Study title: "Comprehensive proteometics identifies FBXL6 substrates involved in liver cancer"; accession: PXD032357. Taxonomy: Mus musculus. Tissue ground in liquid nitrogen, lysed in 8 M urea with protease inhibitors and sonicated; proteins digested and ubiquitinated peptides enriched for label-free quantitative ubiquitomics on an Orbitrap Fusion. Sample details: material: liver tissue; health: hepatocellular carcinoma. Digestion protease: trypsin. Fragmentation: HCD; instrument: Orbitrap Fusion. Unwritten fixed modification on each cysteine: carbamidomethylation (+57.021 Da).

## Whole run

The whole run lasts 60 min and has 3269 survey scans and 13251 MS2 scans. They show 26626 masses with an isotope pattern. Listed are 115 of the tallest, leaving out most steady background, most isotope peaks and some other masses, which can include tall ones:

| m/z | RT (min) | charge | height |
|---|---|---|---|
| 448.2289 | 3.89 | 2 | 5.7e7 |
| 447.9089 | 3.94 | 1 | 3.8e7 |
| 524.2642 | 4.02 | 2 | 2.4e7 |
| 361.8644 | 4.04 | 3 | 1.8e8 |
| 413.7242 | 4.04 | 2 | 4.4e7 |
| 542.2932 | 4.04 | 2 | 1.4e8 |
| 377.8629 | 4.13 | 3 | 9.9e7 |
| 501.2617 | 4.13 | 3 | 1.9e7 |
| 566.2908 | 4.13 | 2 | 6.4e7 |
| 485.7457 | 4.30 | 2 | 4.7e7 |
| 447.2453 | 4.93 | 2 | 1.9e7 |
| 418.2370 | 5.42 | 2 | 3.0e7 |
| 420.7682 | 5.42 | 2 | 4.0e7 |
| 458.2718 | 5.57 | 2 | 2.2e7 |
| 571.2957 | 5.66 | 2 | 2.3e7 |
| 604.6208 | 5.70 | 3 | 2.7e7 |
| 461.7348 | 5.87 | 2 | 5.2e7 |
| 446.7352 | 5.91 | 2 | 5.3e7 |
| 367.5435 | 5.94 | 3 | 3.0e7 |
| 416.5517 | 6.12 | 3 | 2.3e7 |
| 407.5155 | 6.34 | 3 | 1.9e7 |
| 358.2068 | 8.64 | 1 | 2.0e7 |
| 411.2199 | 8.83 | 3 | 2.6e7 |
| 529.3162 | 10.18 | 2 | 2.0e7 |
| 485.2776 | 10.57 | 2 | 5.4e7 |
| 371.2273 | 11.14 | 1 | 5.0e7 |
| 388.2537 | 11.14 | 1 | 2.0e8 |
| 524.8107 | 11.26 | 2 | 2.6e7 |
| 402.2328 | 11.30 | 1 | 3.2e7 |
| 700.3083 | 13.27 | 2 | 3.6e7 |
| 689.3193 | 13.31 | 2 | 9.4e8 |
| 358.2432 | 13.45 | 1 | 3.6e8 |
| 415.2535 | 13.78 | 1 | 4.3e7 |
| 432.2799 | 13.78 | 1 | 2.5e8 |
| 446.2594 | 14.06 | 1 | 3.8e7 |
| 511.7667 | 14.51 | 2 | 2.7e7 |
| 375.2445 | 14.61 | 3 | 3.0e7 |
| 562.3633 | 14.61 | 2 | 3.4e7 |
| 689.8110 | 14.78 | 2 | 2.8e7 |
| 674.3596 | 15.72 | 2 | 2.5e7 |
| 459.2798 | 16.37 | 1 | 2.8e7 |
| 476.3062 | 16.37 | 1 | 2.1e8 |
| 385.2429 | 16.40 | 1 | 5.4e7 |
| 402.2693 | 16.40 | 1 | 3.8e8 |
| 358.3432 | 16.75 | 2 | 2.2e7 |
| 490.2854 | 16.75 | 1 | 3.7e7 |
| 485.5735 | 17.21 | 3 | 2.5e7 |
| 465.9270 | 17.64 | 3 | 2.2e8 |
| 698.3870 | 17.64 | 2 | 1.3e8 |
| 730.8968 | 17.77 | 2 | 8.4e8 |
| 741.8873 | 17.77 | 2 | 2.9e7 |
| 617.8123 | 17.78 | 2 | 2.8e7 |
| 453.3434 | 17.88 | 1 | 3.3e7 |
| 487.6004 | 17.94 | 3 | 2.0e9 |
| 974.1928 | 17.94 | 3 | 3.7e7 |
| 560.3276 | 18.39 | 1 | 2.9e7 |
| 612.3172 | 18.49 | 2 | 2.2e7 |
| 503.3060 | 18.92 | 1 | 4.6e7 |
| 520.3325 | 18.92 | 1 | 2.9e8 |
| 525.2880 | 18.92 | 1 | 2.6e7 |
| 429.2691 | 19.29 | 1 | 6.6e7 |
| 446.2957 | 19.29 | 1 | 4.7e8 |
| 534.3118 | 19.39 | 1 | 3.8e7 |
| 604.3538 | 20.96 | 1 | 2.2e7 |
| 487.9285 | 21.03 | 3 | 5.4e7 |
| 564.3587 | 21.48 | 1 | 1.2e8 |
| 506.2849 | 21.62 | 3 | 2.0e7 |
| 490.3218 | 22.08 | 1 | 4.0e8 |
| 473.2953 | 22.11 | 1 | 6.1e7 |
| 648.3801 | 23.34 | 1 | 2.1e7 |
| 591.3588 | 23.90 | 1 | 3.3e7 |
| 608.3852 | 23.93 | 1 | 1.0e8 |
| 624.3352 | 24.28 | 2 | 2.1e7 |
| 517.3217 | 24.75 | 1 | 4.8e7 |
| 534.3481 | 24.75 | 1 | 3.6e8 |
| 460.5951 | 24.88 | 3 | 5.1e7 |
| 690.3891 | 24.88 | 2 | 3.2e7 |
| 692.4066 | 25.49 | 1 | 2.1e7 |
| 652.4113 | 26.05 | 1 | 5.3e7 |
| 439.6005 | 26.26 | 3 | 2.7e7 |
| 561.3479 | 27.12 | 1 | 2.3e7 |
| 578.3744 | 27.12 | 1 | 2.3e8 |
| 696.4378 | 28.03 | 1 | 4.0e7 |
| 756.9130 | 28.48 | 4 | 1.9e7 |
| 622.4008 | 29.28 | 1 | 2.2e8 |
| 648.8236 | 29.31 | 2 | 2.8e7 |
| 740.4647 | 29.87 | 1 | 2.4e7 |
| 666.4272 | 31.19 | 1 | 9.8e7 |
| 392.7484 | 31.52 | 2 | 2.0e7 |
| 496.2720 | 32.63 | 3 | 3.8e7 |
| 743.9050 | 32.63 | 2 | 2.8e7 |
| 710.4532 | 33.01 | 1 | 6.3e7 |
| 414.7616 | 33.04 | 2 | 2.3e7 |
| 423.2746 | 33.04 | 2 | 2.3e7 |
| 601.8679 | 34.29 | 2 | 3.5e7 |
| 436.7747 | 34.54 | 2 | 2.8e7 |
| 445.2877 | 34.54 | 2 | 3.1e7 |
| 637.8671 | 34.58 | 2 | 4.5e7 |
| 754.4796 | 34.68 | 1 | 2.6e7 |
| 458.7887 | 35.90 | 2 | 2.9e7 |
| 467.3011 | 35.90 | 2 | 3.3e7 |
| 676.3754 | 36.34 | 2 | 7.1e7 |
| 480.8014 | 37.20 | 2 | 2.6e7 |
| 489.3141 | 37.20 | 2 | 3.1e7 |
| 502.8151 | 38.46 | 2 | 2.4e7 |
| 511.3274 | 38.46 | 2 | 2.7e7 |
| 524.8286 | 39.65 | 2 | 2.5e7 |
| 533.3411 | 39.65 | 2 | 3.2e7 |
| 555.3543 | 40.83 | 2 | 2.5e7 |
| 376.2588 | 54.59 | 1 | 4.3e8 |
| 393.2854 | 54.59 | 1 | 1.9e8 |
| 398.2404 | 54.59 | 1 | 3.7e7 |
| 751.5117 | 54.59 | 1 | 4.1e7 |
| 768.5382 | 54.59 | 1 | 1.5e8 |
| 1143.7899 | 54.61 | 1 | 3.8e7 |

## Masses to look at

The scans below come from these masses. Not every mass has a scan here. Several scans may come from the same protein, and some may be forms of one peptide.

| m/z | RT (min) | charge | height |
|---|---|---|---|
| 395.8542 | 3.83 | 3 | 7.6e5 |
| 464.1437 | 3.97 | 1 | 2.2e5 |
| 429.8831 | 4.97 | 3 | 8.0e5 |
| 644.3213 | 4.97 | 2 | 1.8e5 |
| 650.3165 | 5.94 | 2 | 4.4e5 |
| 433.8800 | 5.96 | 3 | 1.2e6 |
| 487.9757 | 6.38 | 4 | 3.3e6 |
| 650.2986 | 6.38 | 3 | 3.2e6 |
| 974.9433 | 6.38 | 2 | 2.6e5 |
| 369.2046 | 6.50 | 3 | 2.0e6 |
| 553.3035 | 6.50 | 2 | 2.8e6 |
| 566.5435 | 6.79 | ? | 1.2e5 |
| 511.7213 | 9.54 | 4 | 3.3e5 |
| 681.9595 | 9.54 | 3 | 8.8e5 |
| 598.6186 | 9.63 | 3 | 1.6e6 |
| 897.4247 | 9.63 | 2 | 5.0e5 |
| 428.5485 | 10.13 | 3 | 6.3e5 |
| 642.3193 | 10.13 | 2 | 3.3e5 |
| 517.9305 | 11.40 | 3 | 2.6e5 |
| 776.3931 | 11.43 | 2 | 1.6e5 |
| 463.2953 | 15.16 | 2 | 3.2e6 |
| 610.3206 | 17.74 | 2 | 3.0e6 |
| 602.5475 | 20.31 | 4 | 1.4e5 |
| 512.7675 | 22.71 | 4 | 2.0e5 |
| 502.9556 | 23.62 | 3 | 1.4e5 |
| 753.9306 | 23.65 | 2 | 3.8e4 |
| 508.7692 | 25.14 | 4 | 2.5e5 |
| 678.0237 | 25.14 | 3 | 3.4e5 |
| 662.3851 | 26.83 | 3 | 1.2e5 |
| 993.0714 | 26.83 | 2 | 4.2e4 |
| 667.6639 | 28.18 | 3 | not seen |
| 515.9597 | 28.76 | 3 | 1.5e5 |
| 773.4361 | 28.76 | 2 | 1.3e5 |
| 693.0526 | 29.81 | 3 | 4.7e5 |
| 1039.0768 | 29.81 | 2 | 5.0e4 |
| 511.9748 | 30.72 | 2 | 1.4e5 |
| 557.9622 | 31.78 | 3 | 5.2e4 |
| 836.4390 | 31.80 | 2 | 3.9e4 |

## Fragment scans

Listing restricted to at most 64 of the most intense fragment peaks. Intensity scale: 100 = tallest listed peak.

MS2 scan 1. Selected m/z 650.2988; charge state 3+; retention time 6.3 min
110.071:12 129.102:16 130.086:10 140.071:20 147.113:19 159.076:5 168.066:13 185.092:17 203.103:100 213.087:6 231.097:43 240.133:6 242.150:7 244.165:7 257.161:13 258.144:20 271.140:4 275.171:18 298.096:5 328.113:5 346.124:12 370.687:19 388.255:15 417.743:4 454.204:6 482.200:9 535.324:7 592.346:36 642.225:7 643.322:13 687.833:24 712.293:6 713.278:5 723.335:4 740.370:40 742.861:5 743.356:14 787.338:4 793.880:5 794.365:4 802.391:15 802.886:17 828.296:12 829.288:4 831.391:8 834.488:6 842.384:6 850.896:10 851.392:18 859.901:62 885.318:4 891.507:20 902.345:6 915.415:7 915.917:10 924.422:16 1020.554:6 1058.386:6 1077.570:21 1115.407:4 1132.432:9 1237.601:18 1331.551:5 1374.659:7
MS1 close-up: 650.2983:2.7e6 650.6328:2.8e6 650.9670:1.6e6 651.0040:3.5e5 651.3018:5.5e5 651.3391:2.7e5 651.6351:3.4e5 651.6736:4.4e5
ID: TEDTQHCGEGK[+114.0429]GFLQK
Estimated confidence: confident, 99%
Not ruled out: nothing close
Source protein: Sodium-coupled neutral amino acid transporter 3 (Slc38a3, Q9DCP2)
Peaks accounted for:
147.113,y1
275.171,y2
388.255,y3
535.324,y4
592.346,y5
834.488,y6
417.743,y6^2+
891.507,y7
1020.554,y8
1077.570,y9
1237.601,y10
1374.659,y11
687.833,y11^2+
802.391,y13^2+
859.901,y14^2+
924.422,y15^2+
231.097,b2
346.124,b3
712.293,b6
1058.386,b9
1115.407,b10
129.102,y1-H2O
130.086,y1-NH3
257.161,y2-H2O
258.144,y2-NH3
742.861,y12-H2O^2+
743.356,y12-NH3^2+
793.880,y13-NH3^2+
850.896,y14-H2O^2+
851.392,y14-NH3^2+
915.415,y15-H2O^2+
915.917,y15-NH3^2+
213.087,b2-H2O
328.113,b3-H2O
203.103,a2
242.150,LQ internal
298.096,HC internal
482.200,DTQH internal
110.071,Imm-H
802.886,y13^2+ isotope

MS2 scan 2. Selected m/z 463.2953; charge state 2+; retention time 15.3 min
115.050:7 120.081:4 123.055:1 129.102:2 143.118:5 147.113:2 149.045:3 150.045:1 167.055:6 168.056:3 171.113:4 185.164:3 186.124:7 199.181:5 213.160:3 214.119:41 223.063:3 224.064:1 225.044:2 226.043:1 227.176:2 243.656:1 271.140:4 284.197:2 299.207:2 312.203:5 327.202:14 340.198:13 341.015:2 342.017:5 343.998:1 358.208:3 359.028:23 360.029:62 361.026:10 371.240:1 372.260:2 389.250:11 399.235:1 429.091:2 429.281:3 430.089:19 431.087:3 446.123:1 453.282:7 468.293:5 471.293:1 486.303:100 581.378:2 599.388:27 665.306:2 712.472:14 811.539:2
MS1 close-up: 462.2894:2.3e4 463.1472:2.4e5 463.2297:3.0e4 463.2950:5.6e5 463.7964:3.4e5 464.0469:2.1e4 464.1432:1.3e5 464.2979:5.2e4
ID: unknown

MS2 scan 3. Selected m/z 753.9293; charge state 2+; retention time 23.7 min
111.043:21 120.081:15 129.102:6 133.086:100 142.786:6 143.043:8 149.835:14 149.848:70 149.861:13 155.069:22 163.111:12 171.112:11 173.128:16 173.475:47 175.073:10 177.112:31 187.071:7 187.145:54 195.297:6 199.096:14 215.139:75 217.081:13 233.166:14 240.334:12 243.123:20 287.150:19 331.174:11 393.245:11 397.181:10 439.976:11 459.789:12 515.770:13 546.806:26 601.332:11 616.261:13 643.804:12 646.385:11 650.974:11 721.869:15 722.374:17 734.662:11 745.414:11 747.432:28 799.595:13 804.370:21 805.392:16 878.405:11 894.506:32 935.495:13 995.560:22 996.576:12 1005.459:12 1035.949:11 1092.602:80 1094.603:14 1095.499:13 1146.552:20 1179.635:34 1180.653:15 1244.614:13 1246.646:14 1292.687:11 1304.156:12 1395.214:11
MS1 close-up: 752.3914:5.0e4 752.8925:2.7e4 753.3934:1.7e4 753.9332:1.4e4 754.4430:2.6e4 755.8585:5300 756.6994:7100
ID: TLLSPTFTSGK[+114.0429]LK
Estimated confidence: fairly confident, 85%
Not ruled out: TLLSPTFTSGKLK[+114.0429] - doubtful, 10%
Source protein: Cytochrome P450 3A25 (Cyp3a25, O09158)
Peaks accounted for (top candidate):
646.385,y5
747.432,y6
894.506,y7
995.560,y8
1092.602,y9
546.806,y9^2+
1179.635,y10
215.139,b2
129.102,y1-H2O
187.145,a2
745.414,precursor-NH3^2+
120.081,Imm-F

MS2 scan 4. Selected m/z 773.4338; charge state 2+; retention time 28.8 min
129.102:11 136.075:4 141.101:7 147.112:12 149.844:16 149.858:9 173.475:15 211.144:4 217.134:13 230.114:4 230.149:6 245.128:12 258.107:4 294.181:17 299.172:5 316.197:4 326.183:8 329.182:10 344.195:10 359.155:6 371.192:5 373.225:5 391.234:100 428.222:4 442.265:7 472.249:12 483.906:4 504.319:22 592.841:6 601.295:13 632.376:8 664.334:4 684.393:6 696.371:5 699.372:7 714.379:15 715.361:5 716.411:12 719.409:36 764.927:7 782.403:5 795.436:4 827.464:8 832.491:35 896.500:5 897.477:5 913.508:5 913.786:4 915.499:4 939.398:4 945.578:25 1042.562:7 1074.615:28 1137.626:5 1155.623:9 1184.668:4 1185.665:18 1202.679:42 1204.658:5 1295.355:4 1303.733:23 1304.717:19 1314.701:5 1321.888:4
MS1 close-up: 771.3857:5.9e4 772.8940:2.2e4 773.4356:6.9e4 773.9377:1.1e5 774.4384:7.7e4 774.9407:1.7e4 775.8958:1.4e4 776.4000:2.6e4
ID: K[+114.0429]TQEILSQLPFK
Estimated confidence: confident, 99%
Not ruled out: nothing close
Source protein: Glutaredoxin-1 (Glrx, Q9QUH0)
Peaks accounted for:
147.112,y1
294.181,y2
391.234,y3
504.319,y4
632.376,y5
719.409,y6
832.491,y7
945.578,y8
1074.615,y9
1202.679,y10
1303.733,y11
344.195,b2
472.249,b3
601.295,b4
714.379,b5
827.464,b6
1042.562,b8
1155.623,b9
129.102,y1-H2O
373.225,y3-H2O
1184.668,y10-H2O
1185.665,y10-NH3
592.841,y10-H2O^2+
326.183,b2-H2O
696.371,b5-H2O
897.477,b7-NH3
1137.626,b9-H2O
316.197,a2
764.927,precursor-NH3^2+
211.144,LP internal
217.134,PF-CO internal
230.114,TQ internal
245.128,PF internal
258.107,QE internal
329.182,LSQ internal
359.155,TQE internal
371.192,QEI internal
442.265,ILSQ internal

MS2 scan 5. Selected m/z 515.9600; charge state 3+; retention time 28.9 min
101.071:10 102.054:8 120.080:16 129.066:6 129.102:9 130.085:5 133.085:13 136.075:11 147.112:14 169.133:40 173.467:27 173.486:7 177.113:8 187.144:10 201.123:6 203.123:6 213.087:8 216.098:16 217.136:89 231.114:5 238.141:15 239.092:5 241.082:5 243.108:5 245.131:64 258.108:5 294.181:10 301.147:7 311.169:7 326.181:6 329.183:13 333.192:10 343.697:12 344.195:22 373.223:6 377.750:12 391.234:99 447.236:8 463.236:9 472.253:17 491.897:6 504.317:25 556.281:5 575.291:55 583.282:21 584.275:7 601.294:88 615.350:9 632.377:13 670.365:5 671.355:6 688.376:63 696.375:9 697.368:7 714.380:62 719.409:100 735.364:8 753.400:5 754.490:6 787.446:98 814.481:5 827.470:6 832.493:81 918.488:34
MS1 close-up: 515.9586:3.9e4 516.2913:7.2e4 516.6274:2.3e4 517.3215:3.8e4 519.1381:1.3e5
Same neutral mass as scan 4, in a different charge state and at about the same time. Shared peaks include that scan's b6, y1, y2, y3, y4, y5, y6 and y7.
ID: K[+114.0429]TQEILSQLPFK
Estimated confidence: confident, 99%
Not ruled out: nothing close
Source protein: Glutaredoxin-1 (Glrx, Q9QUH0)
Peaks accounted for:
147.112,y1
294.181,y2
391.234,y3
504.317,y4
632.377,y5
719.409,y6
832.493,y7
344.195,b2
472.253,b3
601.294,b4
301.147,b4^2+
714.380,b5
827.470,b6
129.102,y1-H2O
130.085,y1-NH3
373.223,y3-H2O
615.350,y5-NH3
814.481,y7-H2O
326.181,b2-H2O
583.282,b4-H2O
584.275,b4-NH3
696.375,b5-H2O
201.123,LS internal
216.098,SQ internal
258.108,QE internal
311.169,LSQ-H2O internal
329.183,LSQ internal
101.071,Imm-Q
102.054,Imm-E
120.080,Imm-F

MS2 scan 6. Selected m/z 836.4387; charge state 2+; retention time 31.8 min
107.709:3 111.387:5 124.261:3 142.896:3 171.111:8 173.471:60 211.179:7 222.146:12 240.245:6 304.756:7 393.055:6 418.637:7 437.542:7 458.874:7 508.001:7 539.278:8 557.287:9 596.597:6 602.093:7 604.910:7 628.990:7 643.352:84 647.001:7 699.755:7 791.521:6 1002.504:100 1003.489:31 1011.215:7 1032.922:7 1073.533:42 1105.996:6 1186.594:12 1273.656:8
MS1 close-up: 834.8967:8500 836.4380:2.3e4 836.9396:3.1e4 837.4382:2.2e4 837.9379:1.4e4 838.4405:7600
ID: LGLDSLAPFDPK[+114.0429]ER
Estimated confidence: fairly confident, 90%
Not ruled out: nothing close
Source protein: Formimidoyltransferase-cyclodeaminase (Ftcd, Q91XD4)
Peaks accounted for:
643.352,y4
1002.504,y7
1073.533,y8
1273.656,y10
171.111,b2

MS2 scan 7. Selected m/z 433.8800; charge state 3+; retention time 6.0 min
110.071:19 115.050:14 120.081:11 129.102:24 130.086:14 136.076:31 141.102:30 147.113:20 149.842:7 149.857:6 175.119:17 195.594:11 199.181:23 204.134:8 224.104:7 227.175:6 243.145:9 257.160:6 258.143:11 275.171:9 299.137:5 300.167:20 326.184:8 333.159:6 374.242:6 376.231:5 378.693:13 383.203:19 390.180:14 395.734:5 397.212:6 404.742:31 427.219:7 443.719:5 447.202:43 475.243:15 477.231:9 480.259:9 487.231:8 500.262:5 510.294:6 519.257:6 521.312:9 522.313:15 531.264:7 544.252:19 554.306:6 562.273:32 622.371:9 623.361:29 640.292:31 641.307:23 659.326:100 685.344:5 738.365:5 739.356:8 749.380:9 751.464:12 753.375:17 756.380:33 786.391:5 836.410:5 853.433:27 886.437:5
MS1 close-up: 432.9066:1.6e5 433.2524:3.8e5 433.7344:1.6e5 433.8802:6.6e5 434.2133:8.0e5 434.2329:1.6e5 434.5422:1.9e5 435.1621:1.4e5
ID: K[+114.0429]GM[+15.9949]PPPSNWR
Estimated confidence: confident, 99%
Not ruled out: nothing close
Source protein: Catenin delta-1 (Ctnnd1, P30999)
Peaks accounted for:
175.119,y1
475.243,y3
562.273,y4
659.326,y5
756.380,y6
378.693,y6^2+
853.433,y7
427.219,y7^2+
300.167,b2
447.202,b3
224.104,b3^2+
544.252,b4
641.307,b5
738.365,b6
739.356,y6-NH3
836.410,y7-NH3
383.203,b3-CH4SO
480.259,b4-CH4SO
299.137,PSN internal

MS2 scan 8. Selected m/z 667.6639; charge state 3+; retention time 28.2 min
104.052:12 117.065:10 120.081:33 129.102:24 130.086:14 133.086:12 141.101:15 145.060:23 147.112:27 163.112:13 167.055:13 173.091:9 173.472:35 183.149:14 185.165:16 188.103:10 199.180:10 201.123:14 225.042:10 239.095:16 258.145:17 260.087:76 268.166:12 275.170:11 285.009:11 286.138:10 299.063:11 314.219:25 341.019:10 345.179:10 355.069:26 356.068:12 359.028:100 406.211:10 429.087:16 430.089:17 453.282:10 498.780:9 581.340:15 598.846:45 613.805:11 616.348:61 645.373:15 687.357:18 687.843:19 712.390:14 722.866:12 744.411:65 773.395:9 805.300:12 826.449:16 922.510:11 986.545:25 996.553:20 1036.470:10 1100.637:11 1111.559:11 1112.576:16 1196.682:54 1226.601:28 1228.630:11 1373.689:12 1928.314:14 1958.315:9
ID: SGDLGDMEPLK[+114.0429]GAPLMQK
Estimated confidence: confident, 99%
Not ruled out: nothing close
Source protein: Catenin delta-1 (Ctnnd1, P30999)
Peaks accounted for:
147.112,y1
275.170,y2
406.211,y3
616.348,y5
744.411,y7
986.545,y8
1196.682,y10
598.846,y10^2+
145.060,b2
260.087,b3
805.300,b8
129.102,y1-H2O
130.086,y1-NH3
258.145,y2-NH3
117.065,a2
286.138,GDL internal
453.282,PLK[+114.0429] internal
581.340,PLK[+114.0429]GA internal
104.052,Imm-M

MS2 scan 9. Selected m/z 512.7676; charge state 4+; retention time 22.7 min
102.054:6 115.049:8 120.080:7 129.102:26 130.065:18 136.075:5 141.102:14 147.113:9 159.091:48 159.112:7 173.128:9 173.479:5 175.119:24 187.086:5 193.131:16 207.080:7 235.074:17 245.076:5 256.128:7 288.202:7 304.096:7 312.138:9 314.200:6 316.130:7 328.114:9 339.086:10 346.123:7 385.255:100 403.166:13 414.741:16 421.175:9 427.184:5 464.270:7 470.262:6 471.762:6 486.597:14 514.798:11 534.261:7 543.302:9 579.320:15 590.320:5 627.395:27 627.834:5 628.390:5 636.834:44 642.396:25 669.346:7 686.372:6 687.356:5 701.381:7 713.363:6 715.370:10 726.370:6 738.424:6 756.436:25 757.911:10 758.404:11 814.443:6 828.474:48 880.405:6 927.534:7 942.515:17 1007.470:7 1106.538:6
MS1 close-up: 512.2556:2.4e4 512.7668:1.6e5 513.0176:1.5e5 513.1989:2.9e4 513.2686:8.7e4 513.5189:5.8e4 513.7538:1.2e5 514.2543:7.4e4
ID: M[+15.9949]SSVLK[+114.0429]DETVWEKPLR
Estimated confidence: leaning, 80%
Not ruled out: M[+15.9949]SSVLKDETVWEK[+114.0429]PLR - doubtful, 15%
Source protein: Cytochrome P450 2D10 (Cyp2d10, P24456) (or a close relative)
Peaks accounted for (top candidate):
175.119,y1
288.202,y2
385.255,y3
193.131,y3^2+
642.396,y5
828.474,y6
414.741,y6^2+
927.534,y7
464.270,y7^2+
514.798,y8^2+
579.320,y9^2+
636.834,y10^2+
757.911,y11^2+
814.443,y12^2+
543.302,y12^3+
235.074,b2
421.175,b4
534.261,b5
627.834,y10-H2O^2+
304.096,b3-H2O
403.166,b4-H2O
470.262,b5-CH4SO
207.080,a2
245.076,DE internal
316.130,WE internal
328.114,DET-H2O internal
346.123,DET internal
102.054,Imm-E
159.091,Imm-W

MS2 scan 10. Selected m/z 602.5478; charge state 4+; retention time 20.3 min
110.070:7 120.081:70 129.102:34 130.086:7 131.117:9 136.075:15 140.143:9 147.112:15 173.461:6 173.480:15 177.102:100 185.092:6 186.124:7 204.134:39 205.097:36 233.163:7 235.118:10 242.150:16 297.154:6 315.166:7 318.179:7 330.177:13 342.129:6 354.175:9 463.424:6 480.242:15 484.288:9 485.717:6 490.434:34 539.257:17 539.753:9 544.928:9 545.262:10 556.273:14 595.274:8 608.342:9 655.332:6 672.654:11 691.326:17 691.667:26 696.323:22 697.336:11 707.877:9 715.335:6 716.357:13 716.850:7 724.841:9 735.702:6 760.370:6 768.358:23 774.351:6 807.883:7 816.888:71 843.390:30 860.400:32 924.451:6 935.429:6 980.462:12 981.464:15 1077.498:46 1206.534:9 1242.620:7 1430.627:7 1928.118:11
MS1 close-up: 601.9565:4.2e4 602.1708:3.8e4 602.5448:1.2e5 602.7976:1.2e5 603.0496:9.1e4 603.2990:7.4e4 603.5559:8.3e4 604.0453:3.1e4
ID: GFLQK[+114.0429]SPSK[+114.0429]EPHFTDFEGK
Estimated confidence: fairly confident, 90%
Not ruled out: nothing close
Source protein: Sodium-coupled neutral amino acid transporter 3 (Slc38a3, Q9DCP2)
Peaks accounted for:
147.112,y1
204.134,y2
480.242,y4
595.274,y5
696.323,y6
843.390,y7
980.462,y8
1077.498,y9
539.257,y9^2+
1206.534,y10
724.841,y11^2+
768.358,y12^2+
816.888,y13^2+
544.928,y13^3+
860.400,y14^2+
981.464,y15^2+
697.336,y16^3+
205.097,b2
318.179,b3
129.102,y1-H2O
130.086,y1-NH3
186.124,y2-H2O
315.166,y3-H2O
807.883,y13-H2O^2+
177.102,a2
185.092,SP internal
235.118,PH internal
242.150,LQ internal
330.177,K[+114.0429]S internal
484.288,LQK[+114.0429] internal
556.273,PSK[+114.0429]E internal
110.070,Imm-H
120.081,Imm-F
545.262,y13^3+ isotope

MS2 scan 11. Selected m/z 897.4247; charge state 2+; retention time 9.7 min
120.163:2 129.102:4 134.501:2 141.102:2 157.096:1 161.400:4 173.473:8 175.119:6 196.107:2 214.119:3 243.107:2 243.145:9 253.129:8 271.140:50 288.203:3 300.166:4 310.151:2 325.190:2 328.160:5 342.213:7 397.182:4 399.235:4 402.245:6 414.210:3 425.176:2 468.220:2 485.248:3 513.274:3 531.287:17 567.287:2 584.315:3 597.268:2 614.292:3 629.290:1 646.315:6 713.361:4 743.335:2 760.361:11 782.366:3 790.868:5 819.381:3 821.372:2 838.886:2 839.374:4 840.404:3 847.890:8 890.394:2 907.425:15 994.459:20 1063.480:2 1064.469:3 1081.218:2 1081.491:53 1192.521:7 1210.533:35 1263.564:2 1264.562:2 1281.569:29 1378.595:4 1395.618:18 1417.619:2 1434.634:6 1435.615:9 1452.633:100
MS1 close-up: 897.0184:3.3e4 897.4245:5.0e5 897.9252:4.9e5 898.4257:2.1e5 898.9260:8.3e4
ID: VK[+114.0429]GNAESSFNDENLR
Estimated confidence: confident, 99%
Not ruled out: nothing close
Source protein: Cytochrome P450 2D10 (Cyp2d10, P24456)
Peaks accounted for:
175.119,y1
288.203,y2
402.245,y3
531.287,y4
646.315,y5
760.361,y6
907.425,y7
994.459,y8
1081.491,y9
1210.533,y10
1281.569,y11
1395.618,y12
1452.633,y13
847.890,y14^2+
342.213,b2
399.235,b3
513.274,b4
584.315,b5
713.361,b6
1263.564,b11
629.290,y5-NH3
743.335,y6-NH3
890.394,y7-NH3
1063.480,y9-H2O
1064.469,y9-NH3
1192.521,y10-H2O
1378.595,y12-NH3
1434.634,y13-H2O
1435.615,y13-NH3
838.886,y14-H2O^2+
839.374,y14-NH3^2+
325.190,b2-NH3
567.287,b5-NH3
243.107,GNA internal
300.166,K[+114.0429]G internal
414.210,K[+114.0429]GN internal
485.248,K[+114.0429]GNA internal
1264.562,b11 isotope

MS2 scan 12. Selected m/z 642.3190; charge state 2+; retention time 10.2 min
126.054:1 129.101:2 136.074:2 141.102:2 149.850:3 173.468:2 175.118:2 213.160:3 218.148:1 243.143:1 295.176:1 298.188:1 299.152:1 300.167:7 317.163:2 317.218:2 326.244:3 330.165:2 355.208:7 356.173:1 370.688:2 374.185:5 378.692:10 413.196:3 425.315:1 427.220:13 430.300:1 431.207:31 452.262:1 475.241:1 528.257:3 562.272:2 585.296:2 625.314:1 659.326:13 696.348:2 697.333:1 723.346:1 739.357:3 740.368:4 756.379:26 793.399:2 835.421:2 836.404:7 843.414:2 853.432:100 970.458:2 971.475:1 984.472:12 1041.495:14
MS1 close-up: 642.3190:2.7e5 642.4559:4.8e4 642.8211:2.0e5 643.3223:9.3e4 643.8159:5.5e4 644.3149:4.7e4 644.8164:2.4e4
Relative to scan 7, the neutral mass is about 15.99 Da lighter. Recurring here: that scan's y1, y3, y4, y5, y6, y6^2+, y7 and y7^2+. Shifted by that mass: scan 7's b3 to 431.207, b4 to 528.257, b5 to 625.314.
ID: K[+114.0429]GMPPPSNWR
Estimated confidence: confident, 99%
Not ruled out: nothing close
Source protein: Catenin delta-1 (Ctnnd1, P30999)
Peaks accounted for:
175.118,y1
475.241,y3
562.272,y4
659.326,y5
330.165,y5^2+
756.379,y6
378.692,y6^2+
853.432,y7
427.220,y7^2+
984.472,y8
1041.495,y9
300.167,b2
431.207,b3
528.257,b4
625.314,b5
739.357,y6-NH3
835.421,y7-H2O
836.404,y7-NH3
413.196,b3-H2O

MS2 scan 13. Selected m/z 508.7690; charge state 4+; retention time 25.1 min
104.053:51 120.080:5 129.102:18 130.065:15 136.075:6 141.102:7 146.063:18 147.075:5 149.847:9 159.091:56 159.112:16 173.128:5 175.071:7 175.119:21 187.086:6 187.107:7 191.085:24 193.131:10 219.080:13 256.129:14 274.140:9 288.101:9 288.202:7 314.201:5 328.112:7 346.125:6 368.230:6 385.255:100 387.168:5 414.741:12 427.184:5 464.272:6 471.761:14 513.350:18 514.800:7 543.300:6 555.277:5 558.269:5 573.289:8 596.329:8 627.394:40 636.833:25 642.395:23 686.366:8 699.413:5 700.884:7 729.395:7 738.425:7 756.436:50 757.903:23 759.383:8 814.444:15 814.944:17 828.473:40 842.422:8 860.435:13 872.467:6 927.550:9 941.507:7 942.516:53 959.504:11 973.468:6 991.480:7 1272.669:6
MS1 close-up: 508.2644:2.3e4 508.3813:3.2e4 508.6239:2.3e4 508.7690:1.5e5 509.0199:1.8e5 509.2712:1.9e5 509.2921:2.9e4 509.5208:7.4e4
ID: MSSVLK[+114.0429]DETVWEKPLR
Estimated confidence: leaning, 80%
Not ruled out: MSSVLKDETVWEK[+114.0429]PLR - doubtful, 20%
Source protein: Cytochrome P450 2D10 (Cyp2d10, P24456) (or a close relative)
Peaks accounted for (top candidate):
175.119,y1
288.202,y2
385.255,y3
193.131,y3^2+
513.350,y4
642.395,y5
828.473,y6
414.741,y6^2+
927.550,y7
464.272,y7^2+
514.800,y8^2+
1272.669,y10
636.833,y10^2+
757.903,y11^2+
814.444,y12^2+
543.300,y12^3+
219.080,b2
368.230,y3-NH3
288.101,b3-H2O
387.168,b4-H2O
191.085,a2
147.075,SS-CO internal
159.112,SV-CO internal
175.071,SS internal
187.107,SV internal
256.129,SSV-H2O internal
274.140,SSV internal
328.112,DET-H2O internal
346.125,DET internal
104.053,Imm-M
159.091,Imm-W
814.944,y12^2+ isotope

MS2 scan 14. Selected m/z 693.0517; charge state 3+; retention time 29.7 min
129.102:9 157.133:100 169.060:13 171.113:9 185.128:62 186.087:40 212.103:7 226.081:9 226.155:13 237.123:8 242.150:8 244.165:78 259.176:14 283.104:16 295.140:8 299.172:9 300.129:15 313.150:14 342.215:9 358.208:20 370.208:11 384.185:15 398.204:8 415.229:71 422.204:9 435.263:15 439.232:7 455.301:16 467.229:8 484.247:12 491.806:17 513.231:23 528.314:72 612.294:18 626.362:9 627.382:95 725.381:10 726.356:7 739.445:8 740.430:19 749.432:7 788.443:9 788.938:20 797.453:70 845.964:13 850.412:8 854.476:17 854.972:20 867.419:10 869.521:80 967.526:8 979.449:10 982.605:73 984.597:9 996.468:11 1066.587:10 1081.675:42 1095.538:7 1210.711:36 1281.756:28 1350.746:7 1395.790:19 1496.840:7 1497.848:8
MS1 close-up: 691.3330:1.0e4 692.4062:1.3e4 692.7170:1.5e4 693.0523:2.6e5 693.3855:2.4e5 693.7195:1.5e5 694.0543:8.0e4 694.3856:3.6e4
ID: ALGQNPTNAEVLK[+114.0429]VLGNPK
Estimated confidence: confident, 99%
Not ruled out: nothing close
Source protein: Myosin light polypeptide 6 (Myl6, Q60605) (or a close relative)
Peaks accounted for:
244.165,y2
358.208,y3
415.229,y4
528.314,y5
627.382,y6
869.521,y7
435.263,y7^2+
982.605,y8
491.806,y8^2+
1081.675,y9
1210.711,y10
1281.756,y11
1395.790,y12
1496.840,y13
797.453,y14^2+
854.476,y15^2+
185.128,b2
242.150,b3
370.208,b4
484.247,b5
996.468,b10
1095.538,b11
129.102,y1-H2O
226.155,y2-H2O
398.204,y4-NH3
788.443,y14-H2O^2+
788.938,y14-NH3^2+
845.964,y15-NH3^2+
467.229,b5-NH3
850.412,b9-NH3
979.449,b10-NH3
157.133,a2
342.215,a4
171.113,LG internal
186.087,GQ internal
212.103,NP internal
295.140,NPT-H2O internal
299.172,LGQ internal
300.129,GQN internal
313.150,NPT internal
384.185,PTNA internal
455.301,VLK[+114.0429] internal
513.231,PTNAE internal
612.294,PTNAEV internal
854.972,y15^2+ isotope
1497.848,y13 isotope

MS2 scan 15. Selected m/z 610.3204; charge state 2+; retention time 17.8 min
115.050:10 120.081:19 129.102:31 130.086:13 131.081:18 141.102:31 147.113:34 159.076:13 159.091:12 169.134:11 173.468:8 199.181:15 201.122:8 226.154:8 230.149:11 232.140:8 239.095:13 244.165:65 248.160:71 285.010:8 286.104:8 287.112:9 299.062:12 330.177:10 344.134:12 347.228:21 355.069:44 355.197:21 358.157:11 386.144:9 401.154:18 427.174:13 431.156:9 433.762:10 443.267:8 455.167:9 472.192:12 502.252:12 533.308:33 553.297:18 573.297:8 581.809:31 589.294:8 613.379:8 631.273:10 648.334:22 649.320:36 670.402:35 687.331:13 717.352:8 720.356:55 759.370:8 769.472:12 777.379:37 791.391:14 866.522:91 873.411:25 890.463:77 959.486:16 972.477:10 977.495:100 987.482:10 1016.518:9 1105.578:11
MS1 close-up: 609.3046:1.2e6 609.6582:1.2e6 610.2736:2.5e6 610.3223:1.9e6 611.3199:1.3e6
ID: K[+114.0429]SLEDWVTK
Estimated confidence: confident, 99%
Not ruled out: nothing close
Source protein: Cytochrome P450 2D10 (Cyp2d10, P24456) (or a close relative)
Peaks accounted for:
147.113,y1
248.160,y2
347.228,y3
533.308,y4
648.334,y5
777.379,y6
890.463,y7
977.495,y8
330.177,b2
687.331,b5
873.411,b6
972.477,b7
129.102,y1-H2O
130.086,y1-NH3
230.149,y2-H2O
759.370,y6-H2O
959.486,y8-H2O
431.156,EDW internal
159.091,Imm-W

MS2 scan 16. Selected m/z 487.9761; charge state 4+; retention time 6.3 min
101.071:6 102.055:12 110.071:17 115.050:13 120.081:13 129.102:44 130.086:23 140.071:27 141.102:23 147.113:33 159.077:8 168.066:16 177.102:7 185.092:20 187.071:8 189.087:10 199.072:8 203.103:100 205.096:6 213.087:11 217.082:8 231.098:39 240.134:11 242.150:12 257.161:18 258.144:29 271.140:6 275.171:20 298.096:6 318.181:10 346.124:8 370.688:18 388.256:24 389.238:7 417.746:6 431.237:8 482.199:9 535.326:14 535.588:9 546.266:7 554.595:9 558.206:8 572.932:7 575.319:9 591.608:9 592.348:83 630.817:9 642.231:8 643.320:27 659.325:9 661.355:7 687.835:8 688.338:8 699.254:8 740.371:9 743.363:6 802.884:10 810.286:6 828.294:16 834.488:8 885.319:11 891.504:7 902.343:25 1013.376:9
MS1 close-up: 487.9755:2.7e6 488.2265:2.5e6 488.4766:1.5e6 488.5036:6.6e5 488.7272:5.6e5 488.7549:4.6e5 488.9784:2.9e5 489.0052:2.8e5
The same neutral mass as scan 1, at another charge and at about the same time. Shared peaks include scan 1's y2, y3, y4, y5, y6, y6^2+, y7 and y11^2+.
ID: TEDTQHCGEGK[+114.0429]GFLQK
Estimated confidence: confident, 99%
Not ruled out: nothing close
Source protein: Sodium-coupled neutral amino acid transporter 3 (Slc38a3, Q9DCP2)
Peaks accounted for:
147.113,y1
275.171,y2
388.256,y3
535.326,y4
592.348,y5
834.488,y6
417.746,y6^2+
891.504,y7
687.835,y11^2+
231.098,b2
346.124,b3
558.206,b10^2+
129.102,y1-H2O
130.086,y1-NH3
257.161,y2-H2O
258.144,y2-NH3
575.319,y5-NH3
213.087,b2-H2O
203.103,a2
159.077,GE-CO internal
177.102,GF-CO internal
187.071,GE internal
189.087,DT-CO internal
199.072,DT-H2O internal
205.096,GF internal
217.082,DT internal
242.150,LQ internal
298.096,HC internal
318.181,GFL internal
482.199,DTQH internal
101.071,Imm-Q
102.055,Imm-E
110.071,Imm-H
120.081,Imm-F
688.338,y11^2+ isotope

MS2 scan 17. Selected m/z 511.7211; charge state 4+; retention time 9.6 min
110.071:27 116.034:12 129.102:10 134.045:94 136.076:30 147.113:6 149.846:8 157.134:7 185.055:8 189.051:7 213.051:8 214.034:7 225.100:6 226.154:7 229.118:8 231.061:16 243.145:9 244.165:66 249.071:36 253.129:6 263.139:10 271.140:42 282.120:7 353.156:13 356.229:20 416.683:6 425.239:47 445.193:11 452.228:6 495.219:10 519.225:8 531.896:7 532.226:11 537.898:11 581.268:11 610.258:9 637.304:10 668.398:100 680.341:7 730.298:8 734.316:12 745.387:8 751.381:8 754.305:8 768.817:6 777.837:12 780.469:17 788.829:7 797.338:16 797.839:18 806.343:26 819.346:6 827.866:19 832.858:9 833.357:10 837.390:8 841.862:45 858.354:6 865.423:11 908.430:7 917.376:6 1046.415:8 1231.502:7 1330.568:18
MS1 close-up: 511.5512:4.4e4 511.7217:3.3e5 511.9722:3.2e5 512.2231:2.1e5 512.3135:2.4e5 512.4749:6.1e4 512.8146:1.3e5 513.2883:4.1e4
ID: DDK[+114.0429]HGSYENAVHSGALDD
Estimated confidence: confident, 99%
Not ruled out: nothing close
Source protein: T-complex protein 1 subunit alpha (Tcp1, P11983)
Peaks accounted for:
134.045,y1
249.071,y2
231.061,b2
610.258,b4
754.305,b6
917.376,b7
1046.415,b8
1231.502,b10
1330.568,b11
734.316,b12^2+
777.837,b13^2+
806.343,b14^2+
537.898,b14^3+
841.862,b15^2+
116.034,y1-H2O
213.051,b2-H2O
797.338,b14-H2O^2+
832.858,b15-H2O^2+
225.100,HS internal
229.118,LD internal
282.120,HGS internal
353.156,HSGA internal
110.071,Imm-H
136.076,Imm-Y
797.839,b14-H2O^2+ isotope
833.357,b15-H2O^2+ isotope

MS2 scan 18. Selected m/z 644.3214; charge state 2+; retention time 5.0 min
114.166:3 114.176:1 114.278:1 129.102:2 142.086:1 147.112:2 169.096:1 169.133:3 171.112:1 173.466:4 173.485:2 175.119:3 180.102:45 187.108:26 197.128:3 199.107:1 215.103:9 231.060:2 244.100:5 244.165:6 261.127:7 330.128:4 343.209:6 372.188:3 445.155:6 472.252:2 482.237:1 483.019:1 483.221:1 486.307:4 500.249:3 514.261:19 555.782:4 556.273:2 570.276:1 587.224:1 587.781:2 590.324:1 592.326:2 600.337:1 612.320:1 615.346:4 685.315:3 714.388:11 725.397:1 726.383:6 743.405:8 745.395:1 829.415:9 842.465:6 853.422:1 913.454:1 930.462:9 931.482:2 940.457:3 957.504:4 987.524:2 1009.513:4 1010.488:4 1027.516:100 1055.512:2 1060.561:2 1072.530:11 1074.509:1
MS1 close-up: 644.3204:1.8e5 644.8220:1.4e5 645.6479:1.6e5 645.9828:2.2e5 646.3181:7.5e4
ID: IM[+15.9949]PTDK[+114.0429]EPAR
Estimated confidence: confident, 99%
Not ruled out: nothing close
Source protein: Sodium-coupled neutral amino acid transporter 3 (Slc38a3, Q9DCP2)
Peaks accounted for:
175.119,y1
343.209,y3
472.252,y4
714.388,y5
829.415,y6
930.462,y7
1027.516,y8
514.261,y8^2+
587.781,y9^2+
261.127,b2
1009.513,y8-H2O
1010.488,y8-NH3
555.782,y9-CH4SO^2+
197.128,b2-CH4SO
612.320,precursor-CH4SO^2+
169.096,PA internal
171.112,PT-CO internal
199.107,PT internal
372.188,K[+114.0429]E internal
556.273,PTDK[+114.0429] internal
685.315,PTDK[+114.0429]E internal

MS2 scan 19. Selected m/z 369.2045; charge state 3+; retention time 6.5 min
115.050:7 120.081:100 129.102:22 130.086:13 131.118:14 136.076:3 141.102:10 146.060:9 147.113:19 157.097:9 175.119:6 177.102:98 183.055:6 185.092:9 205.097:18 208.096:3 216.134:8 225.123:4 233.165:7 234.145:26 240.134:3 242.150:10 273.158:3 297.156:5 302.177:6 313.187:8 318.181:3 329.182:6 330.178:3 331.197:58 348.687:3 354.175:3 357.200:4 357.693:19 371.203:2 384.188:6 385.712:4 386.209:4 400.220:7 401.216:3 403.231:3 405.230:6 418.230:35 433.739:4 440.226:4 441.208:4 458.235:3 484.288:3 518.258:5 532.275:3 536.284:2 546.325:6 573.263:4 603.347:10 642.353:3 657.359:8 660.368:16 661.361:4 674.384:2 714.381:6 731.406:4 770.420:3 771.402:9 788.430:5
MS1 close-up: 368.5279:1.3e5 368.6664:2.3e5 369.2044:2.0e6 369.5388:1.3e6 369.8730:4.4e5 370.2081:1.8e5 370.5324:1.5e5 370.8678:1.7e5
Compared with scan 10, this peptide measures about 1301.57 Da lighter. Shared peaks include scan 10's b2, b3 and y1.
ID: GFLQK[+114.0429]SPSK
Estimated confidence: confident, 99%
Not ruled out: nothing close
Source protein: Sodium-coupled neutral amino acid transporter 3 (Slc38a3, Q9DCP2)
Peaks accounted for:
147.113,y1
234.145,y2
331.197,y3
418.230,y4
660.368,y5
788.430,y6
205.097,b2
318.181,b3
129.102,y1-H2O
130.086,y1-NH3
216.134,y2-H2O
313.187,y3-H2O
157.097,y3-H2O^2+
400.220,y4-H2O
642.353,y5-H2O
770.420,y6-H2O
771.402,y6-NH3
385.712,y6-H2O^2+
177.102,a2
185.092,SP internal
242.150,LQ internal
330.178,K[+114.0429]S internal
371.203,QK[+114.0429] internal
440.226,QK[+114.0429]S-H2O internal
458.235,QK[+114.0429]S internal
484.288,LQK[+114.0429] internal
120.081,Imm-F

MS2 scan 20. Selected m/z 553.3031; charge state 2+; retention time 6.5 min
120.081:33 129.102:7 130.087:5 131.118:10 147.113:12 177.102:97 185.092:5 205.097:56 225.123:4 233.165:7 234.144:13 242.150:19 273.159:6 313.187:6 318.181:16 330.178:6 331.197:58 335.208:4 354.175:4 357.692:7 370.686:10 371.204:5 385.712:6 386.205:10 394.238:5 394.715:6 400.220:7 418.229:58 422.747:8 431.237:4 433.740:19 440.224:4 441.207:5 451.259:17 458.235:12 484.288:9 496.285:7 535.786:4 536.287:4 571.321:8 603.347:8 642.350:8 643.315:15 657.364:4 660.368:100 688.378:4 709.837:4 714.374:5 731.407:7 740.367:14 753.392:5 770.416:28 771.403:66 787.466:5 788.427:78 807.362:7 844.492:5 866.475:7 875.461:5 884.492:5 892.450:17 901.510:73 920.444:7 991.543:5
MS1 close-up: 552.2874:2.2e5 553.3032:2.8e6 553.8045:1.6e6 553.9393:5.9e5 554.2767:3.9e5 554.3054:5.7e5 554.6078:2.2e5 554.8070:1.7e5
Same neutral mass as scan 19, in a different charge state and at about the same time. Shared peaks include scan 19's b2, b3, y1, y2, y3, y4, y5 and y6.
ID: GFLQK[+114.0429]SPSK
Estimated confidence: confident, 99%
Not ruled out: nothing close
Source protein: Sodium-coupled neutral amino acid transporter 3 (Slc38a3, Q9DCP2)
Peaks accounted for:
147.113,y1
234.144,y2
331.197,y3
418.229,y4
660.368,y5
788.427,y6
394.715,y6^2+
901.510,y7
451.259,y7^2+
205.097,b2
318.181,b3
688.378,b5
129.102,y1-H2O
130.087,y1-NH3
313.187,y3-H2O
400.220,y4-H2O
642.350,y5-H2O
770.416,y6-H2O
771.403,y6-NH3
385.712,y6-H2O^2+
386.205,y6-NH3^2+
177.102,a2
185.092,SP internal
242.150,LQ internal
330.178,K[+114.0429]S internal
371.204,QK[+114.0429] internal
440.224,QK[+114.0429]S-H2O internal
458.235,QK[+114.0429]S internal
484.288,LQK[+114.0429] internal
571.321,LQK[+114.0429]S internal
120.081,Imm-F

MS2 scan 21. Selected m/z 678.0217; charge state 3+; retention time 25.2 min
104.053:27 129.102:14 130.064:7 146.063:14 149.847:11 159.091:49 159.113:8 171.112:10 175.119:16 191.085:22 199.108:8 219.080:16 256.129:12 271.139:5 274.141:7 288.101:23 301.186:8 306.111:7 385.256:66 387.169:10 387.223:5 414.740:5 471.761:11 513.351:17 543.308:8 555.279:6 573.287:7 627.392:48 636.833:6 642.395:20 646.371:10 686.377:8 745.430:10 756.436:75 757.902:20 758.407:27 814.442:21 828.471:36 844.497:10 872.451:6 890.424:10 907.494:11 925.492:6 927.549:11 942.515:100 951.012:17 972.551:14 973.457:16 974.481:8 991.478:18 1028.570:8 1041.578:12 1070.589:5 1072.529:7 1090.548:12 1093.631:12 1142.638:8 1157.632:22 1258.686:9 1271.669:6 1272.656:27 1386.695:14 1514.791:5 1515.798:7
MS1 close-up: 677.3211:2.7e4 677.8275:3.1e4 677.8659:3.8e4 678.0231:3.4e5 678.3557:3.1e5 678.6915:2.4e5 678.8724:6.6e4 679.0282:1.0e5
ID: MSSVLKDETVWEK[+114.0429]PLR
Estimated confidence: confident, 99%
Not ruled out: nothing close
Source protein: Cytochrome P450 2D10 (Cyp2d10, P24456) (or a close relative)
Peaks accounted for:
175.119,y1
385.256,y3
627.392,y4
756.436,y5
942.515,y6
471.761,y6^2+
1041.578,y7
1142.638,y8
1271.669,y9
1386.695,y10
1514.791,y11
757.902,y11^2+
814.442,y12^2+
907.494,y14^2+
951.012,y15^2+
219.080,b2
306.111,b3
890.424,b8
991.478,b9
1090.548,b10
925.492,y6-NH3
288.101,b3-H2O
387.169,b4-H2O
973.457,b9-H2O
1072.529,b10-H2O
191.085,a2
256.129,SSV-H2O internal
274.141,SSV internal
387.223,SSVL internal
104.053,Imm-M
159.091,Imm-W
758.407,y11^2+ isotope
1515.798,y11 isotope

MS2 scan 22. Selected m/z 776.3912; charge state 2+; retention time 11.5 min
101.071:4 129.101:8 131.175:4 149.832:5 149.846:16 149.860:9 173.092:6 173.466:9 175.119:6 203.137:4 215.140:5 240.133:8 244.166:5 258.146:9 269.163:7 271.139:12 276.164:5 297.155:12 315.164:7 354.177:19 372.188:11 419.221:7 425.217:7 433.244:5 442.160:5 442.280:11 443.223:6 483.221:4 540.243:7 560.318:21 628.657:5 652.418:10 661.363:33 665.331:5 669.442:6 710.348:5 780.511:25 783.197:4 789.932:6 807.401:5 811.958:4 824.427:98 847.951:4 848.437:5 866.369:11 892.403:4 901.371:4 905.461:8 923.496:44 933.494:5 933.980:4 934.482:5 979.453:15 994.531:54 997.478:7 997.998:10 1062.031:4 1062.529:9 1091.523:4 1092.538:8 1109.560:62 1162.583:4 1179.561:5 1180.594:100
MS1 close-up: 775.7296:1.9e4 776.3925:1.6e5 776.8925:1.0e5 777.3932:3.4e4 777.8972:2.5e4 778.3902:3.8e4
ID: EK[+114.0429]ADAVYTGLNTR
Estimated confidence: confident, 99%
Not ruled out: nothing close
Source protein: High affinity immunoglobulin epsilon receptor subunit gamma (Fcer1g, P20491)
Peaks accounted for:
175.119,y1
276.164,y2
560.318,y5
661.363,y6
824.427,y7
923.496,y8
994.531,y9
1109.560,y10
1180.594,y11
372.188,b2
443.223,b3
1162.583,b10
807.401,y7-NH3
1092.538,y10-NH3
354.177,b2-H2O
425.217,b3-H2O
540.243,b4-H2O
710.348,b6-H2O

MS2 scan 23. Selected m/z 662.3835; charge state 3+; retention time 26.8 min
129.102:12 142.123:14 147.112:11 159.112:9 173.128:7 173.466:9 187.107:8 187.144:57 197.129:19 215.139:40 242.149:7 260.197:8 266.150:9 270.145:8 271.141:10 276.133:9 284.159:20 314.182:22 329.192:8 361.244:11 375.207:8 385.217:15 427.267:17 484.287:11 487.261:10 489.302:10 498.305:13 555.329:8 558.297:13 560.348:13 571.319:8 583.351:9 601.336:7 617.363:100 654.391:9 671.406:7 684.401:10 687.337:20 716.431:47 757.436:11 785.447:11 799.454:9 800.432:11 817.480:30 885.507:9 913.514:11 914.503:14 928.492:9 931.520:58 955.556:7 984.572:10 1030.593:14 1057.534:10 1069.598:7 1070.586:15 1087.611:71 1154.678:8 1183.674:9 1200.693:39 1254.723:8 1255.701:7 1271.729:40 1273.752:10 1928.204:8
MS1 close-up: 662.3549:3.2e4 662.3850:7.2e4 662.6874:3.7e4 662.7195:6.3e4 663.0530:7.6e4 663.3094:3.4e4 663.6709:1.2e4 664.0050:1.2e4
ID: ITSVAK[+114.0429]ALGVNTVGAQTLK
Estimated confidence: confident, 99%
Not ruled out: nothing close
Source protein: L-serine dehydratase/L-threonine deaminase (Sds, Q8VBT2)
Peaks accounted for:
147.112,y1
260.197,y2
361.244,y3
489.302,y4
617.363,y6
716.431,y7
817.480,y8
931.520,y9
1030.593,y10
1087.611,y11
1200.693,y12
1271.729,y13
757.436,y14^2+
215.139,b2
785.447,b7
955.556,b9
129.102,y1-H2O
913.514,y9-H2O
914.503,y9-NH3
1069.598,y11-H2O
1070.586,y11-NH3
1183.674,y12-NH3
197.129,b2-H2O
284.159,b3-H2O
187.144,a2
159.112,SV-CO internal
187.107,SV internal
242.149,ALG internal
271.141,GVN internal
314.182,AK[+114.0429] internal
385.217,AK[+114.0429]A internal
427.267,K[+114.0429]AL internal
484.287,VAK[+114.0429]A internal
498.305,AK[+114.0429]AL internal

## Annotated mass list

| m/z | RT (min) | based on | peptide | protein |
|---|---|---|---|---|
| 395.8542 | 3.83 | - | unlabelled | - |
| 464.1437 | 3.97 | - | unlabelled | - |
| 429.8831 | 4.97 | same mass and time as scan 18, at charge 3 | IM[+15.9949]PTDK[+114.0429]EPAR | Slc38a3 |
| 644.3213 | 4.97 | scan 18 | IM[+15.9949]PTDK[+114.0429]EPAR | Slc38a3 |
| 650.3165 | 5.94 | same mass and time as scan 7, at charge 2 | K[+114.0429]GM[+15.9949]PPPSNWR | Ctnnd1 |
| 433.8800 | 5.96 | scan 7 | K[+114.0429]GM[+15.9949]PPPSNWR | Ctnnd1 |
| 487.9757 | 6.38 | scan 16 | TEDTQHCGEGK[+114.0429]GFLQK | Slc38a3 |
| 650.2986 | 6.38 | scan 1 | TEDTQHCGEGK[+114.0429]GFLQK | Slc38a3 |
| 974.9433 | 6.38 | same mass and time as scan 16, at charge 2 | TEDTQHCGEGK[+114.0429]GFLQK | Slc38a3 |
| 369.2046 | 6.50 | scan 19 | GFLQK[+114.0429]SPSK | Slc38a3 |
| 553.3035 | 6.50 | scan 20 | GFLQK[+114.0429]SPSK | Slc38a3 |
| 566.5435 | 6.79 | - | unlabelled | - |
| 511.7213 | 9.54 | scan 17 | DDK[+114.0429]HGSYENAVHSGALDD | Tcp1 |
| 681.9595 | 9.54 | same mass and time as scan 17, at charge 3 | DDK[+114.0429]HGSYENAVHSGALDD | Tcp1 |
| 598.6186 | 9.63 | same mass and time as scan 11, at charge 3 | VK[+114.0429]GNAESSFNDENLR | Cyp2d10 |
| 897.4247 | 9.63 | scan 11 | VK[+114.0429]GNAESSFNDENLR | Cyp2d10 |
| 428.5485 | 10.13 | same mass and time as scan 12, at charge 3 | K[+114.0429]GMPPPSNWR | Ctnnd1 |
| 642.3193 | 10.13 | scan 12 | K[+114.0429]GMPPPSNWR | Ctnnd1 |
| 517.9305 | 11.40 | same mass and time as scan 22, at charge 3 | EK[+114.0429]ADAVYTGLNTR | Fcer1g |
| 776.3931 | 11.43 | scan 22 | EK[+114.0429]ADAVYTGLNTR | Fcer1g |
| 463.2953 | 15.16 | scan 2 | unlabelled | - |
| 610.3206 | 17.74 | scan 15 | K[+114.0429]SLEDWVTK | Cyp2d10 (or a close relative) |
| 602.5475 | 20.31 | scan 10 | GFLQK[+114.0429]SPSK[+114.0429]EPHFTDFEGK | Slc38a3 |
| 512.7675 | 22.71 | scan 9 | M[+15.9949]SSVLK[+114.0429]DETVWEKPLR (site uncertain) | Cyp2d10 (or a close relative) |
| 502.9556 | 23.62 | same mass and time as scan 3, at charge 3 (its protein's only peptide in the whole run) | TLLSPTFTSGK[+114.0429]LK (site uncertain) | Cyp3a25 (rests on one peptide) |
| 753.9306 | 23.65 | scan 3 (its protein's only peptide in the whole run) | TLLSPTFTSGK[+114.0429]LK (site uncertain) | Cyp3a25 (rests on one peptide) |
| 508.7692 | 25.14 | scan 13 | MSSVLK[+114.0429]DETVWEKPLR (site uncertain) | Cyp2d10 (or a close relative) |
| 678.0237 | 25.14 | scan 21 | MSSVLKDETVWEK[+114.0429]PLR | Cyp2d10 (or a close relative) |
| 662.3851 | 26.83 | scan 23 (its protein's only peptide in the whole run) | ITSVAK[+114.0429]ALGVNTVGAQTLK | Sds (rests on one peptide) |
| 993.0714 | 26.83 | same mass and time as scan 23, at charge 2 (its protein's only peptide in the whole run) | ITSVAK[+114.0429]ALGVNTVGAQTLK | Sds (rests on one peptide) |
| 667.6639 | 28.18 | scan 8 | SGDLGDMEPLK[+114.0429]GAPLMQK | Ctnnd1 |
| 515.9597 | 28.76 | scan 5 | K[+114.0429]TQEILSQLPFK | Glrx |
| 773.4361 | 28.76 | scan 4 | K[+114.0429]TQEILSQLPFK | Glrx |
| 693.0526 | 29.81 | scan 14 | ALGQNPTNAEVLK[+114.0429]VLGNPK | Myl6 (or a close relative) |
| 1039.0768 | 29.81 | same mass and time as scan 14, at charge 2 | ALGQNPTNAEVLK[+114.0429]VLGNPK | Myl6 (or a close relative) |
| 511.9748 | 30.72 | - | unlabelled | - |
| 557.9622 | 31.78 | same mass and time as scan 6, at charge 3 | LGLDSLAPFDPK[+114.0429]ER | Ftcd |
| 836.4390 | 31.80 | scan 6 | LGLDSLAPFDPK[+114.0429]ER | Ftcd |

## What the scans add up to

- Scans 1, 10, 16, 18, 19 and 20: 4 peptides of Sodium-coupled neutral amino acid transporter 3 (Slc38a3, Q9DCP2). These scans cover residues 35-64 and 456-465 of its 505 residues.
- Scans 7, 8 and 12: 2 peptides of Catenin delta-1 (Ctnnd1, P30999). These scans cover residues 355-364 and 920-937 of its 938 residues.
- Scans 9, 11, 13, 15 and 21: 3 peptides of Cytochrome P450 2D10 (Cyp2d10, P24456). These scans cover residues 150-158, 285-299 and 402-417 of its 504 residues. 2 of the peptides could also come from a close relative.